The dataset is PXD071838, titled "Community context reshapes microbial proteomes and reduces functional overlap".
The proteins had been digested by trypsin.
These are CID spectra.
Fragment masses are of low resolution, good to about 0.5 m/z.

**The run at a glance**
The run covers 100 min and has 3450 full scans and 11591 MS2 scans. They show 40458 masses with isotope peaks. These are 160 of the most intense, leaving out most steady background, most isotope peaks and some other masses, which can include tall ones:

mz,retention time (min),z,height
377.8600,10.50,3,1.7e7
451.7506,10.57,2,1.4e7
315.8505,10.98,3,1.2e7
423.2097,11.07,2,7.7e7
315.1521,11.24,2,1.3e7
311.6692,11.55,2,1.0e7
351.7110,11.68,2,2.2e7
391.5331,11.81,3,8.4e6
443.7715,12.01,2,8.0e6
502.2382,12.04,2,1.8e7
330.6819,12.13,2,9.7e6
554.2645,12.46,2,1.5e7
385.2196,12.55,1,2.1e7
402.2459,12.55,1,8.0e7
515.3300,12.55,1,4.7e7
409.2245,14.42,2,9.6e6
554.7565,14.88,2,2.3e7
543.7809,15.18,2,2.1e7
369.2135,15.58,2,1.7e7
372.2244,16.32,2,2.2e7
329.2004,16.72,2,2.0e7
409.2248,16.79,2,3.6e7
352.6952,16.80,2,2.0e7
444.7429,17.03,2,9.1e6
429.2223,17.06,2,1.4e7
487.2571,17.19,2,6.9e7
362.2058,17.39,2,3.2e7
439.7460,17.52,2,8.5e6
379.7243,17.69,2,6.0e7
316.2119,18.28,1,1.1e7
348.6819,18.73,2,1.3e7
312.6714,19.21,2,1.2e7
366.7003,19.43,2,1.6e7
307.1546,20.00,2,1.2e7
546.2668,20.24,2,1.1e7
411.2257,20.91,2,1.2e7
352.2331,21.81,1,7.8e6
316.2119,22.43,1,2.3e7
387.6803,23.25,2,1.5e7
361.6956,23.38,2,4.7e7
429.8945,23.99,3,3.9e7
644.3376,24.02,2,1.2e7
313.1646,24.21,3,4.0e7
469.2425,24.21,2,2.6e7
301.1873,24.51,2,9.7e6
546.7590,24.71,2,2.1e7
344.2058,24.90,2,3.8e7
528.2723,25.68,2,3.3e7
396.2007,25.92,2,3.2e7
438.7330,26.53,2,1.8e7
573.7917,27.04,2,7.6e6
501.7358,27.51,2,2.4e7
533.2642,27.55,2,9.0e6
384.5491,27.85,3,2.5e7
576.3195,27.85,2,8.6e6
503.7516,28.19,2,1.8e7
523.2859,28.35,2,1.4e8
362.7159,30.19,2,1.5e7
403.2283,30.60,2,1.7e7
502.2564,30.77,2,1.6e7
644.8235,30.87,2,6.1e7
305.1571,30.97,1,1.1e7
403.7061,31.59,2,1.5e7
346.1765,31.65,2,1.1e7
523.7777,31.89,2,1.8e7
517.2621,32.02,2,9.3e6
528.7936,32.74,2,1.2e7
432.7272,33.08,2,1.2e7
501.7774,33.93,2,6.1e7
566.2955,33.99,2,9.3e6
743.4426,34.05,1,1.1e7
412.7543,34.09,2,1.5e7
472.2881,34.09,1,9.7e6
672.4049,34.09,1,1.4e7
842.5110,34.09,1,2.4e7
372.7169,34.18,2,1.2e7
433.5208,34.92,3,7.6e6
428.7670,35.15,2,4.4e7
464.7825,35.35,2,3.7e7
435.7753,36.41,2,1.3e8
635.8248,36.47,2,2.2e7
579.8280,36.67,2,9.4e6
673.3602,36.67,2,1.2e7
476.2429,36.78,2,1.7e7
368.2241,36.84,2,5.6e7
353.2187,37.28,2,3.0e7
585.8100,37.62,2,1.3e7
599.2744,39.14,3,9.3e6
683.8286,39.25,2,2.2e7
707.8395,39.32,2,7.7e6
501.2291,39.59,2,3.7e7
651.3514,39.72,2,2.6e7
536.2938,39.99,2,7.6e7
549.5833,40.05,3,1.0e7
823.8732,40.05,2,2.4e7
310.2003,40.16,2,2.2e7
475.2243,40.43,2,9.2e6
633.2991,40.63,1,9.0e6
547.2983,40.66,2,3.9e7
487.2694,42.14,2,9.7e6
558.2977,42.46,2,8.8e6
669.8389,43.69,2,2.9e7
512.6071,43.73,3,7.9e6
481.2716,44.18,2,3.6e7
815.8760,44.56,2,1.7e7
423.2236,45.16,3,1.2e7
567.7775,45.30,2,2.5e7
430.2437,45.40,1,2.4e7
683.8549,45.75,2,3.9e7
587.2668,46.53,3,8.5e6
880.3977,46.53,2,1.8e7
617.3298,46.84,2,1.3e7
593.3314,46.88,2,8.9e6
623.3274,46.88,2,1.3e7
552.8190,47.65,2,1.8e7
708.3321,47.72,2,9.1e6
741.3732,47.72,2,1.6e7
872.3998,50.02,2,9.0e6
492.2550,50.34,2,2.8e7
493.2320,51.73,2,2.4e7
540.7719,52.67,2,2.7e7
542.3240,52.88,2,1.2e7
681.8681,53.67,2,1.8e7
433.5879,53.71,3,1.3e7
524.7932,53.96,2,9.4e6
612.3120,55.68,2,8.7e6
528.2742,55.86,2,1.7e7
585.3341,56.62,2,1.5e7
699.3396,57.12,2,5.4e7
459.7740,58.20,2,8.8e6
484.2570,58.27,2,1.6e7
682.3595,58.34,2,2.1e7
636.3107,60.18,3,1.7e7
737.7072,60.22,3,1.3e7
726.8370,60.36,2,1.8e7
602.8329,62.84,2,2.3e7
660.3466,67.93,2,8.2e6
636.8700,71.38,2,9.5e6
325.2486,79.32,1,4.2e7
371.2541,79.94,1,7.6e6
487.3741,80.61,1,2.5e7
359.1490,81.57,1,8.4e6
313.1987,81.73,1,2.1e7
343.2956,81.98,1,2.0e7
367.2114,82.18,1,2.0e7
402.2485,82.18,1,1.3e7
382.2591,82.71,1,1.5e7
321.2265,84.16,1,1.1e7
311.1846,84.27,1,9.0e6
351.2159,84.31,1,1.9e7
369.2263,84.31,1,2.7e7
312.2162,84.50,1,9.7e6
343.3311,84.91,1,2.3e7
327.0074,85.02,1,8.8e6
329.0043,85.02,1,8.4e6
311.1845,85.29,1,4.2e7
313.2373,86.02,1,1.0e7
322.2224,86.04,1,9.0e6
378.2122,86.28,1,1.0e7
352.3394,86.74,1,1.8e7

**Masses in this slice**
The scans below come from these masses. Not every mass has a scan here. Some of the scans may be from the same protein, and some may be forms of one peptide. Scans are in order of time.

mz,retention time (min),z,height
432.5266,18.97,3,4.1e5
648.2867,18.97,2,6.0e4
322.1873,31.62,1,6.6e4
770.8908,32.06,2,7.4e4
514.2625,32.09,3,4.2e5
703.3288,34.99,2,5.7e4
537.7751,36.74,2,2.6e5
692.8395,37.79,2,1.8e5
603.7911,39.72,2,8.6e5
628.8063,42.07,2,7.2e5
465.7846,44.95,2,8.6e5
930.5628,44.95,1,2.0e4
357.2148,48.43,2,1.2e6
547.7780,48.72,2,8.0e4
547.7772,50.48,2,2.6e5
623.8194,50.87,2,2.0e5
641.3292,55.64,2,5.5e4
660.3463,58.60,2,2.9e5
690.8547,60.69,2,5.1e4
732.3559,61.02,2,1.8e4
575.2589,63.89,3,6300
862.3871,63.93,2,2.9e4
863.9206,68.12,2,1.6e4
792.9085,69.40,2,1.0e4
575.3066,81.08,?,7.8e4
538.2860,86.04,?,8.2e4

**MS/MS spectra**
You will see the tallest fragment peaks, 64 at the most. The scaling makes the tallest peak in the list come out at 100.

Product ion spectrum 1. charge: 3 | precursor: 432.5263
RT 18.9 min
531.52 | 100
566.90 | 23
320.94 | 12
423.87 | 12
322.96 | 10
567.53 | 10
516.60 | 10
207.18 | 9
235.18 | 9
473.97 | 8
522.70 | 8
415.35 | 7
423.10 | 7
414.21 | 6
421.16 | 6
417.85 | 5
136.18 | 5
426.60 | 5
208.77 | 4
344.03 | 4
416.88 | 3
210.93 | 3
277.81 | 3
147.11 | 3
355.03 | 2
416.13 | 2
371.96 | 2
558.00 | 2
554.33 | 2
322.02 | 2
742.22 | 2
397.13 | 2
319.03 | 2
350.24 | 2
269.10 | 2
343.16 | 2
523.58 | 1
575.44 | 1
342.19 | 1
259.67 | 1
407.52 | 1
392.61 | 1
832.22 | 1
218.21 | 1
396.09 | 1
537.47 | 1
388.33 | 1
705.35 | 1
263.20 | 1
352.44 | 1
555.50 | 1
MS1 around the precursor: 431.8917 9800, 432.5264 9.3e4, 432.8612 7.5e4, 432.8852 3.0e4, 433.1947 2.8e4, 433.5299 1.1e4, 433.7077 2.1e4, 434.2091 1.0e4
Ranking:
* YADNYDQAAHK: confident
Source protein: Peptidase M16C associated domain-containing protein (SAMN02745229_02313, A0A1M5ZJ45, Butyrivibrio fibrisolvens)
Annotation: 147.11 is y1, 554.33 is y5, 277.81 is y5++, 416.88 is y7++, 473.97 is y8++, 531.52 is y9++, 235.18 is b2, 742.22 is b6, 371.96 is b6++, 207.18 is a2, 555.50 is y5 M+1

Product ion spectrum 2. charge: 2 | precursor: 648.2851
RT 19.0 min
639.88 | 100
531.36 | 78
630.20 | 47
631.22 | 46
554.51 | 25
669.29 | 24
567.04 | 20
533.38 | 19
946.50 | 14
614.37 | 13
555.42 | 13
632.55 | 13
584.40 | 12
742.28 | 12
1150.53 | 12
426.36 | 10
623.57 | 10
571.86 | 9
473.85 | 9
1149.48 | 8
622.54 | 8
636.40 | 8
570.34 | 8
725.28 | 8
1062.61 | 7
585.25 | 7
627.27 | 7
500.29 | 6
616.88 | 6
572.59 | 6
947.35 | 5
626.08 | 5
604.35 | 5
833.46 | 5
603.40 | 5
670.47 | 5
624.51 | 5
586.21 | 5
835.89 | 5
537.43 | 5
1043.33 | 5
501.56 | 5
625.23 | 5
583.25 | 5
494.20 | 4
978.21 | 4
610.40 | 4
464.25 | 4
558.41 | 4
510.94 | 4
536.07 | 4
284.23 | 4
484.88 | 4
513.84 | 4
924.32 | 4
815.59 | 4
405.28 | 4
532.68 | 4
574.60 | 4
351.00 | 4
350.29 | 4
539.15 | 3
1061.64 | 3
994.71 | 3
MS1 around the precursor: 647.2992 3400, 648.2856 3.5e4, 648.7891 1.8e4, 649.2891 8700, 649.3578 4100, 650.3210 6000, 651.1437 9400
Same neutral mass as scan 1, in a different charge state and at about the same time. Shared peaks include scan 1's b6, y5, y8++ and y9++.
Ranking:
* YADNYDQAAHK: confident
Source protein: Peptidase M16C associated domain-containing protein (SAMN02745229_02313, A0A1M5ZJ45, Butyrivibrio fibrisolvens)
Annotation: 284.23 is y2, 426.36 is y4, 554.51 is y5, 669.29 is y6, 946.50 is y8, 473.85 is y8++, 1061.64 is y9, 531.36 is y9++, 567.04 is y10++, 350.29 is b3, 464.25 is b4, 627.27 is b5, 742.28 is b6, 1149.48 is b10, 610.40 is b5-NH3, 725.28 is b6-NH3, 924.32 is b8-NH3, 670.47 is y6 M+1, 947.35 is y8 M+1

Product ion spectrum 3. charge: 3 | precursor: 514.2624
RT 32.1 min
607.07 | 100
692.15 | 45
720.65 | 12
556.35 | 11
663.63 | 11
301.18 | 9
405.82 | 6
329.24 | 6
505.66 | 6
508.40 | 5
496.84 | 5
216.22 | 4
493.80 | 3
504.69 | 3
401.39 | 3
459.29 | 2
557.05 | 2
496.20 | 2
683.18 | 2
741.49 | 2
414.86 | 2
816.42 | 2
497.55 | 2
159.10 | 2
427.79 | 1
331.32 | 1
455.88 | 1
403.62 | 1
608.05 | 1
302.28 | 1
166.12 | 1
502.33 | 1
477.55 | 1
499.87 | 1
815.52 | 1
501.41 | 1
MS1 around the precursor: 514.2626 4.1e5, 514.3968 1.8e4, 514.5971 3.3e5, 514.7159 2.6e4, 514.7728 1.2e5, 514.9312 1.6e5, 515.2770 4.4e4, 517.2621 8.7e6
Ranking:
* TGGITASVGTYSDRR: confident
Source protein: Peptidase M16C associated domain-containing protein (SAMN02745229_02313, A0A1M5ZJ45, Butyrivibrio fibrisolvens)
Annotation: 556.35 is y10++, 607.07 is y11++, 663.63 is y12++, 692.15 is y13++, 720.65 is y14++, 216.22 is b3, 329.24 is b4, 504.69 is b11++, 301.18 is a4, 508.40 is prec-H2O+++

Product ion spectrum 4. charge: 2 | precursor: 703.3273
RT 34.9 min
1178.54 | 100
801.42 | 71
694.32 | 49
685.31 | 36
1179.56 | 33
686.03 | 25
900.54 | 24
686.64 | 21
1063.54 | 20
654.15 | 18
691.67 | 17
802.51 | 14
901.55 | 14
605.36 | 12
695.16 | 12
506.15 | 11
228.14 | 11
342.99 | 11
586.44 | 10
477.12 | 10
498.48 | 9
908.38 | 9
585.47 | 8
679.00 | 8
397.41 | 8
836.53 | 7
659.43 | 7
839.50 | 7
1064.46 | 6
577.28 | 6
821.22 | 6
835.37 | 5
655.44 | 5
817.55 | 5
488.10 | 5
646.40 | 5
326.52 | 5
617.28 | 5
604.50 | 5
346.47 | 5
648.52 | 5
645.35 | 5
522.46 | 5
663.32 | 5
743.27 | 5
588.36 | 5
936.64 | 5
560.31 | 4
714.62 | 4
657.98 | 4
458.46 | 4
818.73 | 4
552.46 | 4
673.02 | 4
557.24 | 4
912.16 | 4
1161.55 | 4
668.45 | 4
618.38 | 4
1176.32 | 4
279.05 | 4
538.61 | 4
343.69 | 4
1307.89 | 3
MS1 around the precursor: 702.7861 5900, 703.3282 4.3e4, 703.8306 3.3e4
Ranking:
* VQDYVSESTYSK: confident
Source protein: Flagellar hook protein FlgE (SAMN02745229_01713, A0A1M5YU85, Butyrivibrio fibrisolvens)
Annotation: 397.41 is y3, 498.48 is y4, 585.47 is y5, 801.42 is y7, 900.54 is y8, 1063.54 is y9, 1178.54 is y10, 654.15 is y11++, 228.14 is b2, 342.99 is b3, 506.15 is b4, 605.36 is b5, 821.22 is b7, 908.38 is b8, 1161.55 is y10-NH3, 588.36 is b5-NH3, 577.28 is a5, 694.32 is prec-H2O++, 802.51 is y7 M+1, 901.55 is y8 M+1, 1064.46 is y9 M+1, 1179.56 is y10 M+1

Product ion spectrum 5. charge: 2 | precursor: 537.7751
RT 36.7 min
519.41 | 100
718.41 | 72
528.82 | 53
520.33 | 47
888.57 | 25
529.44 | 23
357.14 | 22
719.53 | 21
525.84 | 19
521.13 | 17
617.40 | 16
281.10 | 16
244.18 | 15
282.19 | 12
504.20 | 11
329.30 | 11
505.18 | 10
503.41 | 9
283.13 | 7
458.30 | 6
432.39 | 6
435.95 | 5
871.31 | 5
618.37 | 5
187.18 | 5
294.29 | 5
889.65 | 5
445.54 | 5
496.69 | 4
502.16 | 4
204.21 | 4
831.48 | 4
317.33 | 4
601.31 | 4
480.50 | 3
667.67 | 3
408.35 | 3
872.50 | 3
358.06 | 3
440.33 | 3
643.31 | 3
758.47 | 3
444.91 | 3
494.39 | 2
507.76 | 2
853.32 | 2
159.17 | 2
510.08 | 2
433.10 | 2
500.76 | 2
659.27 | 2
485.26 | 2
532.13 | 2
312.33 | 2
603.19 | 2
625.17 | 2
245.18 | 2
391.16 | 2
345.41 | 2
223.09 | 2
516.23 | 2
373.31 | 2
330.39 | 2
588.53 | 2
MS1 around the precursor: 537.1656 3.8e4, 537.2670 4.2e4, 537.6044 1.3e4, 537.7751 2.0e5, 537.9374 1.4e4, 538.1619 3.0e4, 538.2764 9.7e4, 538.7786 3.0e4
Ranking:
* DAGLTNADLGK: confident
Source protein: Chaperone protein DnaK (dnaK, A0A1M5Z975, Butyrivibrio fibrisolvens)
Annotation: 204.21 is y2, 317.33 is y3, 432.39 is y4, 503.41 is y5, 617.40 is y6, 718.41 is y7, 831.48 is y8, 888.57 is y9, 444.91 is y9++, 244.18 is b3, 357.14 is b4, 458.30 is b5, 643.31 is b7, 758.47 is b8, 485.26 is y5-H2O, 440.33 is b5-H2O, 159.17 is a2, 329.30 is a4, 528.82 is prec-H2O++, 358.06 is b4 M+1, 618.37 is y6 M+1, 719.53 is y7 M+1, 889.65 is y9 M+1

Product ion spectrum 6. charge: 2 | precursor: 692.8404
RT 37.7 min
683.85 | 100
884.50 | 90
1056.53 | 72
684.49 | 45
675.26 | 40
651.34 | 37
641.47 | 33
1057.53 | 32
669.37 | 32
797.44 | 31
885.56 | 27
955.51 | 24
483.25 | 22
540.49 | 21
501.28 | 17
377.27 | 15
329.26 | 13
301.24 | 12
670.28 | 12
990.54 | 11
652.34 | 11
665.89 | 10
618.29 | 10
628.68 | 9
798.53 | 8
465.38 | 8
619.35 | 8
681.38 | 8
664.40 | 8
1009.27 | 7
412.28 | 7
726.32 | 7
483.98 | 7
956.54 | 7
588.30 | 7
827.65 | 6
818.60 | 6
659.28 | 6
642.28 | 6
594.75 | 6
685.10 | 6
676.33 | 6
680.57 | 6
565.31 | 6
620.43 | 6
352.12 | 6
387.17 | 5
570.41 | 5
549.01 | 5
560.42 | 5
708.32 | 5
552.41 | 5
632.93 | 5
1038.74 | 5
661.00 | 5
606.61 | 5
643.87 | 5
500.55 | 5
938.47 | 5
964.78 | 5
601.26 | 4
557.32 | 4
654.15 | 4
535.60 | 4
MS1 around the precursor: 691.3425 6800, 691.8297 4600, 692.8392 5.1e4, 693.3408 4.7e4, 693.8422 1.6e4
Ranking:
* TGGITASVGTYSDR: confident
Source protein: Peptidase M16C associated domain-containing protein (SAMN02745229_02313, A0A1M5ZJ45, Butyrivibrio fibrisolvens)
Annotation: 377.27 is y3, 540.49 is y4, 641.47 is y5, 797.44 is y7, 884.50 is y8, 955.51 is y9, 1056.53 is y10, 329.26 is b4, 501.28 is b6, 588.30 is b7, 681.38 is y6-NH3, 938.47 is y9-NH3, 412.28 is b5-H2O, 483.25 is b6-H2O, 570.41 is b7-H2O, 669.37 is b8-H2O, 990.54 is b11-H2O, 301.24 is a4, 683.85 is prec-H2O++, 642.28 is y5 M+1, 670.28 is b8-H2O M+1, 798.53 is y7 M+1, 885.56 is y8 M+1, 956.54 is y9 M+1, 1057.53 is y10 M+1

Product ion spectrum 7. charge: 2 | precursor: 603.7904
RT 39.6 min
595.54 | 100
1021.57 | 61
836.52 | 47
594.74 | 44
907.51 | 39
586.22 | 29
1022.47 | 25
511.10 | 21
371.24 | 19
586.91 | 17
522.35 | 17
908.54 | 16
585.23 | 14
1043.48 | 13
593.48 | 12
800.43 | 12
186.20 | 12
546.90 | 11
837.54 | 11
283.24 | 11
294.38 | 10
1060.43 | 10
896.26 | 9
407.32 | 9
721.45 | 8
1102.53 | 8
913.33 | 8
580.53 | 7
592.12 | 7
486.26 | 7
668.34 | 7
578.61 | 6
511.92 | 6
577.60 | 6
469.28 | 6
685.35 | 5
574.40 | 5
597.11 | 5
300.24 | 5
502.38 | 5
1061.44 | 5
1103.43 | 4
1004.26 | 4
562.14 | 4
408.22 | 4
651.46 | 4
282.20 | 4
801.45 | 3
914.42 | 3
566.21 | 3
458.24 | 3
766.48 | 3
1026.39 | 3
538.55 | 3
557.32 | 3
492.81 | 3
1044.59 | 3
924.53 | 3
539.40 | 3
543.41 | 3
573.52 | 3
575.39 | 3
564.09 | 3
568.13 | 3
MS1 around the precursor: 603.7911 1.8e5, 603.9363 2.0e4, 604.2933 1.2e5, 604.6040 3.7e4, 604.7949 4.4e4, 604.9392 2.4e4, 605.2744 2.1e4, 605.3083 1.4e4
Ranking:
* NANADQADLFK: confident
Source protein: Peptidase M16C associated domain-containing protein (SAMN02745229_02313, A0A1M5ZJ45, Butyrivibrio fibrisolvens)
Annotation: 294.38 is y2, 407.32 is y3, 522.35 is y4, 593.48 is y5, 721.45 is y6, 836.52 is y7, 907.51 is y8, 1021.57 is y9, 546.90 is y10++, 186.20 is b2, 300.24 is b3, 371.24 is b4, 486.26 is b5, 685.35 is b7, 800.43 is b8, 913.33 is b9, 1060.43 is b10, 282.20 is b3-H2O, 283.24 is b3-NH3, 469.28 is b5-NH3, 668.34 is b7-NH3, 1043.48 is b10-NH3, 458.24 is a5, 594.74 is prec-H2O++, 801.45 is b8 M+1, 837.54 is y7 M+1, 908.54 is y8 M+1, 914.42 is b9 M+1, 1022.47 is y9 M+1, 1044.59 is b10-NH3 M+1, 1061.44 is b10 M+1

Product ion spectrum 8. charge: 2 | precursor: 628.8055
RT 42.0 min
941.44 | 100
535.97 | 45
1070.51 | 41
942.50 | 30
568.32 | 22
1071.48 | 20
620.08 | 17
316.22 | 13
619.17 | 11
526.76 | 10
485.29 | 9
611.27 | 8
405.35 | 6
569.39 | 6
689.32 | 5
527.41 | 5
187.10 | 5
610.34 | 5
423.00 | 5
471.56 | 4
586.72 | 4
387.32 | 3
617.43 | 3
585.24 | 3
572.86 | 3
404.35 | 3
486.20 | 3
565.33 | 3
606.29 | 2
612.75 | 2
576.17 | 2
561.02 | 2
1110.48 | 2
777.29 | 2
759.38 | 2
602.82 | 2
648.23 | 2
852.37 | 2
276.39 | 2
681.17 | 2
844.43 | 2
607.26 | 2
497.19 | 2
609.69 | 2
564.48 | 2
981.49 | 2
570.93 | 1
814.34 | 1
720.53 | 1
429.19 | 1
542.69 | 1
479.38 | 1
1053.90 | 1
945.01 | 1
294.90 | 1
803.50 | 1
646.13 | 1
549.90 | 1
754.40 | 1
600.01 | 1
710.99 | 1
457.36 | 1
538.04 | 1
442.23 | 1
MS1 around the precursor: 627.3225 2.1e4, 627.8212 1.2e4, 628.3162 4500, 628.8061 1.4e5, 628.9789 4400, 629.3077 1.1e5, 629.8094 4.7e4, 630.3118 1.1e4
Ranking:
* SVEPYIYEEK: confident
Source protein: Peptidase M16C associated domain-containing protein (SAMN02745229_02313, A0A1M5ZJ45, Butyrivibrio fibrisolvens)
Annotation: 405.35 is y3, 568.32 is y4, 941.44 is y7, 1070.51 is y8, 535.97 is y8++, 585.24 is y9++, 187.10 is b2, 316.22 is b3, 689.32 is b6, 981.49 is b8, 1110.48 is b9, 387.32 is y3-H2O, 526.76 is y8-H2O++, 620.08 is prec-H2O++, 569.39 is y4 M+1, 942.50 is y7 M+1, 1071.48 is y8 M+1

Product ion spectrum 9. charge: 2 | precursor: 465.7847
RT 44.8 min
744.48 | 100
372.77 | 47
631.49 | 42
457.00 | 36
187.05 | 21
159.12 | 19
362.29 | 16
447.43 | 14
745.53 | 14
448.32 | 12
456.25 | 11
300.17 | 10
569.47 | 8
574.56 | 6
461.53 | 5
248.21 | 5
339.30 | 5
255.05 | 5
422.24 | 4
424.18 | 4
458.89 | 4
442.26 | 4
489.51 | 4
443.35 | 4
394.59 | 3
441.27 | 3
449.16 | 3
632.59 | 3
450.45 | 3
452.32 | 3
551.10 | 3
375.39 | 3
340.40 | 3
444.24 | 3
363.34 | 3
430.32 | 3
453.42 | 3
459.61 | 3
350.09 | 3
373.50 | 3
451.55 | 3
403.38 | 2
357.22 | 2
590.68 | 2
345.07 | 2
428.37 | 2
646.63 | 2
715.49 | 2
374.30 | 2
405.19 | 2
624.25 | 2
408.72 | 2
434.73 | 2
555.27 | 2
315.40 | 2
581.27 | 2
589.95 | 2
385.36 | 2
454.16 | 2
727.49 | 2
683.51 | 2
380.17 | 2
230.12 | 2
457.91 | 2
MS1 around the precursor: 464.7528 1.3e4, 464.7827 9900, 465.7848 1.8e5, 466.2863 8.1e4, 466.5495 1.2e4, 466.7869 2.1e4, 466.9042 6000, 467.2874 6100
Ranking:
* SVLGLVNTK: confident
Source protein: Peptidase M16C associated domain-containing protein (SAMN02745229_02313, A0A1M5ZJ45, Butyrivibrio fibrisolvens)
Annotation: 248.21 is y2, 362.29 is y3, 574.56 is y5, 631.49 is y6, 744.48 is y7, 372.77 is y7++, 187.05 is b2, 300.17 is b3, 357.22 is b4, 569.47 is b6, 339.30 is b4-H2O, 452.32 is b5-H2O, 159.12 is a2, 457.00 is prec-H2O++, 363.34 is y3 M+1, 632.59 is y6 M+1, 745.53 is y7 M+1

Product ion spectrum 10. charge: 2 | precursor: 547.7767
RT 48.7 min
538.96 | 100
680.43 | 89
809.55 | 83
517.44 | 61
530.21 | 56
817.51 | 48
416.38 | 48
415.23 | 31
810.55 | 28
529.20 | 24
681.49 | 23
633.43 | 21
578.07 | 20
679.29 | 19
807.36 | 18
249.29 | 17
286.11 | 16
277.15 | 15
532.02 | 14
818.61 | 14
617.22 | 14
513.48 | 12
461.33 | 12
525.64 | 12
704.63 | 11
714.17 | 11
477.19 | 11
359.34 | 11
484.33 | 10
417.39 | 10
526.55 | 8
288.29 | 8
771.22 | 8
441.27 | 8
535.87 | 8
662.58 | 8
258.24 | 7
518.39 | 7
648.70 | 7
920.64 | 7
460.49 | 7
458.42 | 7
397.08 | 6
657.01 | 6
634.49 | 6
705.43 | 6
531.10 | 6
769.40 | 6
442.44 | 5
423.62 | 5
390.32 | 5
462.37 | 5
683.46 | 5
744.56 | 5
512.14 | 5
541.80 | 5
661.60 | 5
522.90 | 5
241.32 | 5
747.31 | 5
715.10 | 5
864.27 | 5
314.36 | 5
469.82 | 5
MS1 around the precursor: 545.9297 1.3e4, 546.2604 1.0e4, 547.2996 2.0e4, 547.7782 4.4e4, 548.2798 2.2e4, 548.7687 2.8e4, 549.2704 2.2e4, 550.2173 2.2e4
Ranking:
* N(+0.98)GLEYTGALR: confident
Source protein: Peptidase M16C associated domain-containing protein (SAMN02745229_02313, A0A1M5ZJ45, Butyrivibrio fibrisolvens)
Annotation: 288.29 is y2, 359.34 is y3, 416.38 is y4, 517.44 is y5, 680.43 is y6, 809.55 is y7, 286.11 is b3, 415.23 is b4, 679.29 is b6, 807.36 is b8, 920.64 is b9, 397.08 is b4-H2O, 258.24 is a3, 538.96 is prec-H2O++, 417.39 is y4 M+1, 518.39 is y5 M+1, 681.49 is y6 M+1, 810.55 is y7 M+1

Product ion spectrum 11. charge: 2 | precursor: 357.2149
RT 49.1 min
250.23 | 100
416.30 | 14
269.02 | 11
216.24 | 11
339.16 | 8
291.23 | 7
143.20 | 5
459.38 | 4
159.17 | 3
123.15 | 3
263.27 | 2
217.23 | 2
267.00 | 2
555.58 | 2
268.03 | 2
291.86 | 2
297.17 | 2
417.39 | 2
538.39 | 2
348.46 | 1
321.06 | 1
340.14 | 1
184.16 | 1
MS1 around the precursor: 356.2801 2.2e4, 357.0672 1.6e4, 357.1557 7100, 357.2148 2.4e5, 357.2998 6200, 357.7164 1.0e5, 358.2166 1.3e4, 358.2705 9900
Ranking: no reliable match

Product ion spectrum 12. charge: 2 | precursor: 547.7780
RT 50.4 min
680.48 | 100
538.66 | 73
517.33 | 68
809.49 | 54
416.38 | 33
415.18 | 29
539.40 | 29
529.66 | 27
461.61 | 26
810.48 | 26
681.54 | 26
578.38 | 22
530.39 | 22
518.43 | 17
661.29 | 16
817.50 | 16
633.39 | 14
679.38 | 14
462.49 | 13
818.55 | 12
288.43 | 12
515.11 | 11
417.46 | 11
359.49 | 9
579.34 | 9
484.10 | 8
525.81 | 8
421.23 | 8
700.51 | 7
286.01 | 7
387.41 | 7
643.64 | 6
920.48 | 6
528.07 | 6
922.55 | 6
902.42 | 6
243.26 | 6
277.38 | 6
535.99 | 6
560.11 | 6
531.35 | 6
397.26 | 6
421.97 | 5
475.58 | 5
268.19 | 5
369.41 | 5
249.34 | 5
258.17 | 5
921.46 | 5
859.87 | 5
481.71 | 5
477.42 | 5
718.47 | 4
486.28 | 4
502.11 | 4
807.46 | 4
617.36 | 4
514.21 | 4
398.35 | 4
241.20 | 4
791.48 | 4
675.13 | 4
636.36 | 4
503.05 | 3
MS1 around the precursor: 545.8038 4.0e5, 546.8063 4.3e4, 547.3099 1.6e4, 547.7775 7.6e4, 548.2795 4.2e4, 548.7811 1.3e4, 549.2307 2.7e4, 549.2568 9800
Same precursor as scan 10, but 2 min later. Shared peaks include scan 10's b8, b9, y2, y3, y4, y5, y6 and y7.
Ranking:
* N(+0.98)GLEYTGALR: confident
Source protein: Peptidase M16C associated domain-containing protein (SAMN02745229_02313, A0A1M5ZJ45, Butyrivibrio fibrisolvens)
Annotation: 288.43 is y2, 359.49 is y3, 416.38 is y4, 517.33 is y5, 680.48 is y6, 809.49 is y7, 922.55 is y8, 415.18 is b4, 578.38 is b5, 679.38 is b6, 807.46 is b8, 920.48 is b9, 791.48 is y7-H2O, 268.19 is b3-H2O, 397.26 is b4-H2O, 661.29 is b6-H2O, 718.47 is b7-H2O, 258.17 is a3, 538.66 is prec-H2O++, 417.46 is y4 M+1, 518.43 is y5 M+1, 579.34 is b5 M+1, 681.54 is y6 M+1, 810.48 is y7 M+1, 921.46 is b9 M+1

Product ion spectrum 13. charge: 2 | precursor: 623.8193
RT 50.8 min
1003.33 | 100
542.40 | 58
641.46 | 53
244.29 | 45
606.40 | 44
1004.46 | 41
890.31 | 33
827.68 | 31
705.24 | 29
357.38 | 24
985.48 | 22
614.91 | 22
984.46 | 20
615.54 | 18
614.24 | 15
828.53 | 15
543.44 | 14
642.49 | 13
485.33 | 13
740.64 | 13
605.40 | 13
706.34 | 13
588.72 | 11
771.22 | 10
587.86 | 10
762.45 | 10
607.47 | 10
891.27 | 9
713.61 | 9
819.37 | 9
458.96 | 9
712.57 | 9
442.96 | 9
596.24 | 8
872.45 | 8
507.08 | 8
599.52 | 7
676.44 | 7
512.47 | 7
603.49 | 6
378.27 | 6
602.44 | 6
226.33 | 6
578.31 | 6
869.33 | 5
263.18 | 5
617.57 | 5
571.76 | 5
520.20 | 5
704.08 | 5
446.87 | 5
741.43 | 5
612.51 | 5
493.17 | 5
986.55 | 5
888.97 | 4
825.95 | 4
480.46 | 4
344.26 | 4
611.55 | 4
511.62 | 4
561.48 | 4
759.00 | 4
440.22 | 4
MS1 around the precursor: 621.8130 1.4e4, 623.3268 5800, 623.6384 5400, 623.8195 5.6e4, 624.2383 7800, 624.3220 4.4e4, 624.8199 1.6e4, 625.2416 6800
Ranking:
* IENQEFEIPK: confident
Source protein: AAA domain-containing protein (DW068_07615, A0A415G7K4, Anaerobutyricum hallii)
Annotation: 244.29 is y2, 762.45 is y6, 1004.46 is y8, 485.33 is b4, 614.24 is b5, 1003.33 is b8, 596.24 is b5-H2O, 985.48 is b8-H2O, 357.38 is y3 or b3, 872.45 is y7-H2O or b7-H2O, 890.31 is y7 or b7, 614.91 is prec-H2O++

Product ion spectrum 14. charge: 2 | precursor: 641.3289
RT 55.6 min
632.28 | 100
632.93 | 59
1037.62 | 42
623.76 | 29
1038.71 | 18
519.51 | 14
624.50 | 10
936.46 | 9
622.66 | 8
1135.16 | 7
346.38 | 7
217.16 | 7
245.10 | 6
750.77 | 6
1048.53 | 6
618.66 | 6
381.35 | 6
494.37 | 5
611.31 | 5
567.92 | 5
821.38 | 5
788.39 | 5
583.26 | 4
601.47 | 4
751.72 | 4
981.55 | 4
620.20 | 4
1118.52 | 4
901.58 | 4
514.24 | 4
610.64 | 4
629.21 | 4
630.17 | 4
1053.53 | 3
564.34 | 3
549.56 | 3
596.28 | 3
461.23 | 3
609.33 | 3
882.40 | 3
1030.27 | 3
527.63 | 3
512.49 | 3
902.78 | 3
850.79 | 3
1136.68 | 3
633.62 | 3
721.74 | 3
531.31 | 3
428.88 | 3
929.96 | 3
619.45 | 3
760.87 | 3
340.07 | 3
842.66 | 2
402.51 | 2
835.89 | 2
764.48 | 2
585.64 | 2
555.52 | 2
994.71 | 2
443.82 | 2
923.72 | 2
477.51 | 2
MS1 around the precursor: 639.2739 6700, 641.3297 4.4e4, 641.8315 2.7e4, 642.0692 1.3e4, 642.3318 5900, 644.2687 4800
Ranking:
* LMTDAQQLFSK: confident
Source protein: Chaperone protein DnaK (dnaK, A0A1M5Z975, Butyrivibrio fibrisolvens)
Annotation: 381.35 is y3, 494.37 is y4, 622.66 is y5, 821.38 is y7, 936.46 is y8, 1037.62 is y9, 519.51 is y9++, 245.10 is b2, 346.38 is b3, 461.23 is b4, 788.39 is b7, 901.58 is b8, 1048.53 is b9, 514.24 is b5-H2O, 1118.52 is b10-NH3, 632.28 is prec-H2O++, 902.78 is b8 M+1, 1038.71 is y9 M+1

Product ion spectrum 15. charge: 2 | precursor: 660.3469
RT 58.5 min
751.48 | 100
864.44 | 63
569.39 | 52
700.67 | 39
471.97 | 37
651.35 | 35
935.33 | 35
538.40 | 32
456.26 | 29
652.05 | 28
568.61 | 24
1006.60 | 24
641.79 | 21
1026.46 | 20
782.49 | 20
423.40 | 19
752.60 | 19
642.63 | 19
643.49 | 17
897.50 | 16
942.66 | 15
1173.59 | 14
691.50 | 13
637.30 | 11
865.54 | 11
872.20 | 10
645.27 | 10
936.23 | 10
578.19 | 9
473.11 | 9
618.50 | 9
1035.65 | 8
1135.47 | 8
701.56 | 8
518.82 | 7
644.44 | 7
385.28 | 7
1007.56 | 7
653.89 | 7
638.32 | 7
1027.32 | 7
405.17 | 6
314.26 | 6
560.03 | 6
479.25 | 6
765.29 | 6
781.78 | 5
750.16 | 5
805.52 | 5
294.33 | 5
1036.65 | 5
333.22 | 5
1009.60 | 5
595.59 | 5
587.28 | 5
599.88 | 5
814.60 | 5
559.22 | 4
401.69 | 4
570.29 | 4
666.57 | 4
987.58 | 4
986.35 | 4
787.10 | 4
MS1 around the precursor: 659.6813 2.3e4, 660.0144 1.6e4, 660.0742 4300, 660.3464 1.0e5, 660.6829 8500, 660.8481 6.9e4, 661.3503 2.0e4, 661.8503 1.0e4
Ranking:
* ALEAAINVDEFK: confident
Source protein: Peptidase M16C associated domain-containing protein (SAMN02745229_02313, A0A1M5ZJ45, Butyrivibrio fibrisolvens)
Annotation: 294.33 is y2, 423.40 is y3, 538.40 is y4, 637.30 is y5, 751.48 is y6, 864.44 is y7, 935.33 is y8, 1006.60 is y9, 1135.47 is y10, 568.61 is y10++, 314.26 is b3, 385.28 is b4, 456.26 is b5, 569.39 is b6, 782.49 is b8, 897.50 is b9, 1026.46 is b10, 1173.59 is b11, 405.17 is y3-H2O, 1009.60 is b10-NH3, 651.35 is prec-H2O++, 570.29 is b6 M+1, 752.60 is y6 M+1, 865.54 is y7 M+1, 936.23 is y8 M+1, 1007.56 is y9 M+1, 1027.32 is b10 M+1

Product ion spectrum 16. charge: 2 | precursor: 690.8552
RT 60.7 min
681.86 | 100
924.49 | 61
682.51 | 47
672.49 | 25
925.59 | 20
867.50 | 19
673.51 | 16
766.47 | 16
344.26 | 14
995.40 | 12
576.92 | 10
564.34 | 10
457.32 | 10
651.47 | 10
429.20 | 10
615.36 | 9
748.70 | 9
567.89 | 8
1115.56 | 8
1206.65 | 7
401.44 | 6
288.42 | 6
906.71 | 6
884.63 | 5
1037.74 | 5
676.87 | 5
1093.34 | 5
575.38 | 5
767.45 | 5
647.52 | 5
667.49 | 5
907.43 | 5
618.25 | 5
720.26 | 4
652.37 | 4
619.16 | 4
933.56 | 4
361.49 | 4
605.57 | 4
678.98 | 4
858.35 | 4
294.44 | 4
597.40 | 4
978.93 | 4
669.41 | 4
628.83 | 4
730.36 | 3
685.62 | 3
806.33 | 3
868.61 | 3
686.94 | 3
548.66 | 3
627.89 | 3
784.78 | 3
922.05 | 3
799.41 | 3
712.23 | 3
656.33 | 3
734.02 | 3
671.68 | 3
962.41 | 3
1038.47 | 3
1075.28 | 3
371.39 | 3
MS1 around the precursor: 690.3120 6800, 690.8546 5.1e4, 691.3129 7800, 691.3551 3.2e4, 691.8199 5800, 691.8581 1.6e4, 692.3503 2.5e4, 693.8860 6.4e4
Ranking:
* IDDLGTDSYILR: confident
Source protein: Peptidase M16C associated domain-containing protein (SAMN02745229_02313, A0A1M5ZJ45, Butyrivibrio fibrisolvens)
Annotation: 288.42 is y2, 401.44 is y3, 564.34 is y4, 651.47 is y5, 766.47 is y6, 867.50 is y7, 924.49 is y8, 1037.74 is y9, 576.92 is y10++, 344.26 is b3, 457.32 is b4, 615.36 is b6, 730.36 is b7, 1206.65 is b11, 907.43 is y8-NH3, 597.40 is b6-H2O, 799.41 is b8-H2O, 962.41 is b9-H2O, 429.20 is a4, 681.86 is prec-H2O++, 652.37 is y5 M+1, 767.45 is y6 M+1, 868.61 is y7 M+1, 925.59 is y8 M+1

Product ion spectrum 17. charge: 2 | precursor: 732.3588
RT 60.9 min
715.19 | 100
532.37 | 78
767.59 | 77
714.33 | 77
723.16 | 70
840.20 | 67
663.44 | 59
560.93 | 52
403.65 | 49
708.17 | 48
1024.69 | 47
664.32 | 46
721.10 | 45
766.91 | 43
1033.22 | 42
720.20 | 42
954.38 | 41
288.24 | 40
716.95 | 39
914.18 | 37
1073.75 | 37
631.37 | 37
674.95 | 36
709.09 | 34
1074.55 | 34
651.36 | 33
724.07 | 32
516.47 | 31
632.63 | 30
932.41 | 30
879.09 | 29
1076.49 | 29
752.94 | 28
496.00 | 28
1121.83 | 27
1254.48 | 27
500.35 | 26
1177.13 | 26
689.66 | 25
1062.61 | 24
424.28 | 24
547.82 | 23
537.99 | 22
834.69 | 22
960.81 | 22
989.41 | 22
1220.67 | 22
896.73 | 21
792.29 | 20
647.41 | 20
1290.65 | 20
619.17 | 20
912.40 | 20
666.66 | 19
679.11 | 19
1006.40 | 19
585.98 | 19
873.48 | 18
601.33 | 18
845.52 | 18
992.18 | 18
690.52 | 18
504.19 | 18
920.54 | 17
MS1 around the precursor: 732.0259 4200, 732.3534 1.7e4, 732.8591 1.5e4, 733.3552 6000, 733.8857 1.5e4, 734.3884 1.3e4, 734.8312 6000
Ranking:
* DQM(+15.99)LDITVEDIR: fairly confident
Source protein: Peptidase M16C associated domain-containing protein (SAMN02745229_02313, A0A1M5ZJ45, Butyrivibrio fibrisolvens)
Annotation: 288.24 is y2, 532.37 is y4, 631.37 is y5, 845.52 is y7, 960.81 is y8, 1073.75 is y9, 1220.67 is y10, 674.95 is y11++, 504.19 is b4, 619.17 is b5, 932.41 is b8, 601.33 is b5-H2O, 723.16 is prec-H2O++

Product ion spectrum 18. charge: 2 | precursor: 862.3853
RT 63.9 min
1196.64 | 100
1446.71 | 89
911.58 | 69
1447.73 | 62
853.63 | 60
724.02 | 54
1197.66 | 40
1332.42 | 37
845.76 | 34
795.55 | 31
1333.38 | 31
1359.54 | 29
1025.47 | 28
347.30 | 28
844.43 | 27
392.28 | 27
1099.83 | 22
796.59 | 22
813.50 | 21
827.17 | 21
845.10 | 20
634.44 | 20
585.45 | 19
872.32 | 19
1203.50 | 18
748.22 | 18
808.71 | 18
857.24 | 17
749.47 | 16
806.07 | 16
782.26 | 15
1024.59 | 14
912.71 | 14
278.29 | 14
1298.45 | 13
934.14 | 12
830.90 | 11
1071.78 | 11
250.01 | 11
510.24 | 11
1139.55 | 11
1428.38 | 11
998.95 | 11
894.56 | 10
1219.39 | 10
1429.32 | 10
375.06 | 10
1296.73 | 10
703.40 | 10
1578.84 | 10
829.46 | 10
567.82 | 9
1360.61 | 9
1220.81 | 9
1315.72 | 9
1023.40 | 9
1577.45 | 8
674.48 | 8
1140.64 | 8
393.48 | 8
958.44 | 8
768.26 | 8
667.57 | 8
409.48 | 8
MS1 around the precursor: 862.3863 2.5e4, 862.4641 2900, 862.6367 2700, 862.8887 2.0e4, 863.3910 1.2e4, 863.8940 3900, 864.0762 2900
Ranking:
* NYSYGDLYNEINMK: confident
Source protein: Peptidase M16C associated domain-containing protein (SAMN02745229_02313, A0A1M5ZJ45, Butyrivibrio fibrisolvens)
Annotation: 392.28 is y3, 634.44 is y5, 911.58 is y7, 1024.59 is y8, 1139.55 is y9, 1196.64 is y10, 1446.71 is y12, 724.02 is y12++, 585.45 is b5, 813.50 is b7, 347.30 is b3-H2O, 510.24 is b4-H2O, 958.44 is b8-H2O, 1315.72 is b11-NH3, 278.29 is y2 or b2, 853.63 is prec-H2O++, 393.48 is y3 M+1, 912.71 is y7 M+1, 1140.64 is y9 M+1, 1197.66 is y10 M+1, 1447.73 is y12 M+1

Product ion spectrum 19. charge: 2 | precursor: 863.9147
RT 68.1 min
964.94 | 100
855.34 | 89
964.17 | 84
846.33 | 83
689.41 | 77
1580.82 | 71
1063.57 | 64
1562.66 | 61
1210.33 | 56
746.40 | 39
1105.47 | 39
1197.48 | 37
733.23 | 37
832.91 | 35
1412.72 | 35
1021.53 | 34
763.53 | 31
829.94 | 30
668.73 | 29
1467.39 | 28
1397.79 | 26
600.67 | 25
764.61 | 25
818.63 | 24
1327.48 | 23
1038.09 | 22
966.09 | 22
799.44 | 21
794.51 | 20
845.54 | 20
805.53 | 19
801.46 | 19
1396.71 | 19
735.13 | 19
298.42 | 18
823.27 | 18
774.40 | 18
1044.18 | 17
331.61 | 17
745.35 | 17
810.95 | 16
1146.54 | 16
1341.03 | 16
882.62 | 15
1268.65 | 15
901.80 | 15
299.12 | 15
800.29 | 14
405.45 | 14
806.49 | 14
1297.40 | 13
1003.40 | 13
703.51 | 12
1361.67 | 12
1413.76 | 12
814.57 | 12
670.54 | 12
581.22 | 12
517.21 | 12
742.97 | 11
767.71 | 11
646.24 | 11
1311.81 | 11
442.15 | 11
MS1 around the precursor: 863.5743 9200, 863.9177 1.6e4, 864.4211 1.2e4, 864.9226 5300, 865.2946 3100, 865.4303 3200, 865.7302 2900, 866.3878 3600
Ranking:
* NEADSFVFQTEQALK: confident
Source protein: Chaperone protein DnaK (dnaK, A0A1M5Z975, Butyrivibrio fibrisolvens)
Annotation: 689.41 is y6, 964.17 is y8, 1063.57 is y9, 1210.33 is y10, 1412.72 is y12, 517.21 is b5, 763.53 is b7, 1268.65 is b11, 1396.71 is b12, 1580.82 is b14, 799.44 is y7-H2O, 646.24 is b6-H2O, 745.35 is b7-H2O, 1562.66 is b14-H2O, 855.34 is prec-H2O++, 1413.76 is y12 M+1

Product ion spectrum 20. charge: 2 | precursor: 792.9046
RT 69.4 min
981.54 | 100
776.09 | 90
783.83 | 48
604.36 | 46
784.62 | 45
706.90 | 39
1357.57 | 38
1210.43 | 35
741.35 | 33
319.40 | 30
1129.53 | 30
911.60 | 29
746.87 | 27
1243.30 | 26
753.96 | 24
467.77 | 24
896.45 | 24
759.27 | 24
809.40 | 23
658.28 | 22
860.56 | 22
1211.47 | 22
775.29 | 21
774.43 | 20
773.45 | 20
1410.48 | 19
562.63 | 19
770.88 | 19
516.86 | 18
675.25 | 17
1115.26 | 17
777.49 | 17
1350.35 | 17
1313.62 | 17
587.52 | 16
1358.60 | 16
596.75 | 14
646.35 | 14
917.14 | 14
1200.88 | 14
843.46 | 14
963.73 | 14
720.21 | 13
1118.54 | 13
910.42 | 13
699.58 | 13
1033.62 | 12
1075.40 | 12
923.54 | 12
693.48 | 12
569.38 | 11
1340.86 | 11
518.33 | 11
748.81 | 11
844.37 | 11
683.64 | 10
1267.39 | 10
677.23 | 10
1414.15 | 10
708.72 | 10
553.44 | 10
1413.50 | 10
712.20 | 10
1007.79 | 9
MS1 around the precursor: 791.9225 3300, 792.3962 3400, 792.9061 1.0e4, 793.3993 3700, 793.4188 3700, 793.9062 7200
Ranking:
* NLDNFATTFEITAK: fairly confident
Source protein: Peptidase M16C associated domain-containing protein (SAMN02745229_02313, A0A1M5ZJ45, Butyrivibrio fibrisolvens)
Annotation: 319.40 is y3, 809.40 is y7, 910.42 is y8, 981.54 is y9, 1357.57 is y12, 604.36 is b5, 675.25 is b6, 776.09 is b7, 658.28 is b6-NH3, 759.27 is b7-NH3, 783.83 is prec-H2O++, 1358.60 is y12 M+1

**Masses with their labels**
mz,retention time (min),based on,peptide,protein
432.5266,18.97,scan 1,YADNYDQAAHK,Peptidase M16C associated domain-containing protein (A0A1M5ZJ45)
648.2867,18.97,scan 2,YADNYDQAAHK,Peptidase M16C associated domain-containing protein (A0A1M5ZJ45)
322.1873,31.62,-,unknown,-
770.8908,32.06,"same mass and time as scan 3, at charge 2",TGGITASVGTYSDRR,Peptidase M16C associated domain-containing protein (A0A1M5ZJ45)
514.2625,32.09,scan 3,TGGITASVGTYSDRR,Peptidase M16C associated domain-containing protein (A0A1M5ZJ45)
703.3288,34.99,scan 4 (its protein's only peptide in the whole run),VQDYVSESTYSK,Flagellar hook protein FlgE (A0A1M5YU85) (rests on one peptide)
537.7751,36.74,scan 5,DAGLTNADLGK,dnaK
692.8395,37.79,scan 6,TGGITASVGTYSDR,Peptidase M16C associated domain-containing protein (A0A1M5ZJ45)
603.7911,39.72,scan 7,NANADQADLFK,Peptidase M16C associated domain-containing protein (A0A1M5ZJ45)
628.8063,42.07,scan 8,SVEPYIYEEK,Peptidase M16C associated domain-containing protein (A0A1M5ZJ45)
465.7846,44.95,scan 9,SVLGLVNTK,Peptidase M16C associated domain-containing protein (A0A1M5ZJ45)
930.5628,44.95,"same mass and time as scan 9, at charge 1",SVLGLVNTK,Peptidase M16C associated domain-containing protein (A0A1M5ZJ45)
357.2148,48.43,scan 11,unknown,-
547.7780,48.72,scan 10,N(+0.98)GLEYTGALR,Peptidase M16C associated domain-containing protein (A0A1M5ZJ45)
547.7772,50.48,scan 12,N(+0.98)GLEYTGALR,Peptidase M16C associated domain-containing protein (A0A1M5ZJ45)
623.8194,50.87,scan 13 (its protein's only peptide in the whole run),IENQEFEIPK,AAA domain-containing protein (A0A415G7K4) (rests on one peptide)
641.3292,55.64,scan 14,LMTDAQQLFSK,dnaK
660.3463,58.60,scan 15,ALEAAINVDEFK,Peptidase M16C associated domain-containing protein (A0A1M5ZJ45)
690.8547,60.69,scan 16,IDDLGTDSYILR,Peptidase M16C associated domain-containing protein (A0A1M5ZJ45)
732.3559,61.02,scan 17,DQM(+15.99)LDITVEDIR,Peptidase M16C associated domain-containing protein (A0A1M5ZJ45)
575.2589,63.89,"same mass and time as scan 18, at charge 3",NYSYGDLYNEINMK,Peptidase M16C associated domain-containing protein (A0A1M5ZJ45)
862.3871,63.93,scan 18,NYSYGDLYNEINMK,Peptidase M16C associated domain-containing protein (A0A1M5ZJ45)
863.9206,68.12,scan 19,NEADSFVFQTEQALK,dnaK
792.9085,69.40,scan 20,NLDNFATTFEITAK,Peptidase M16C associated domain-containing protein (A0A1M5ZJ45)
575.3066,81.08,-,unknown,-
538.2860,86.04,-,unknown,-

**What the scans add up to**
- Scans 1, 2, 3, 6, 7, 8, 9, 10, 12, 15, 16, 17, 18 and 20: 12 peptides of Peptidase M16C associated domain-containing protein (SAMN02745229_02313, A0A1M5ZJ45, Butyrivibrio fibrisolvens). These scans cover residues 17-28, 351-361, 380-391, 529-538, 580-631, 712-722, 805-814 and 924-935 of its 972 residues.
- Scans 5, 14 and 19: 3 peptides of Chaperone protein DnaK (dnaK, A0A1M5Z975, Butyrivibrio fibrisolvens). These scans cover residues 297-307, 510-524 and 572-582 of its 624 residues.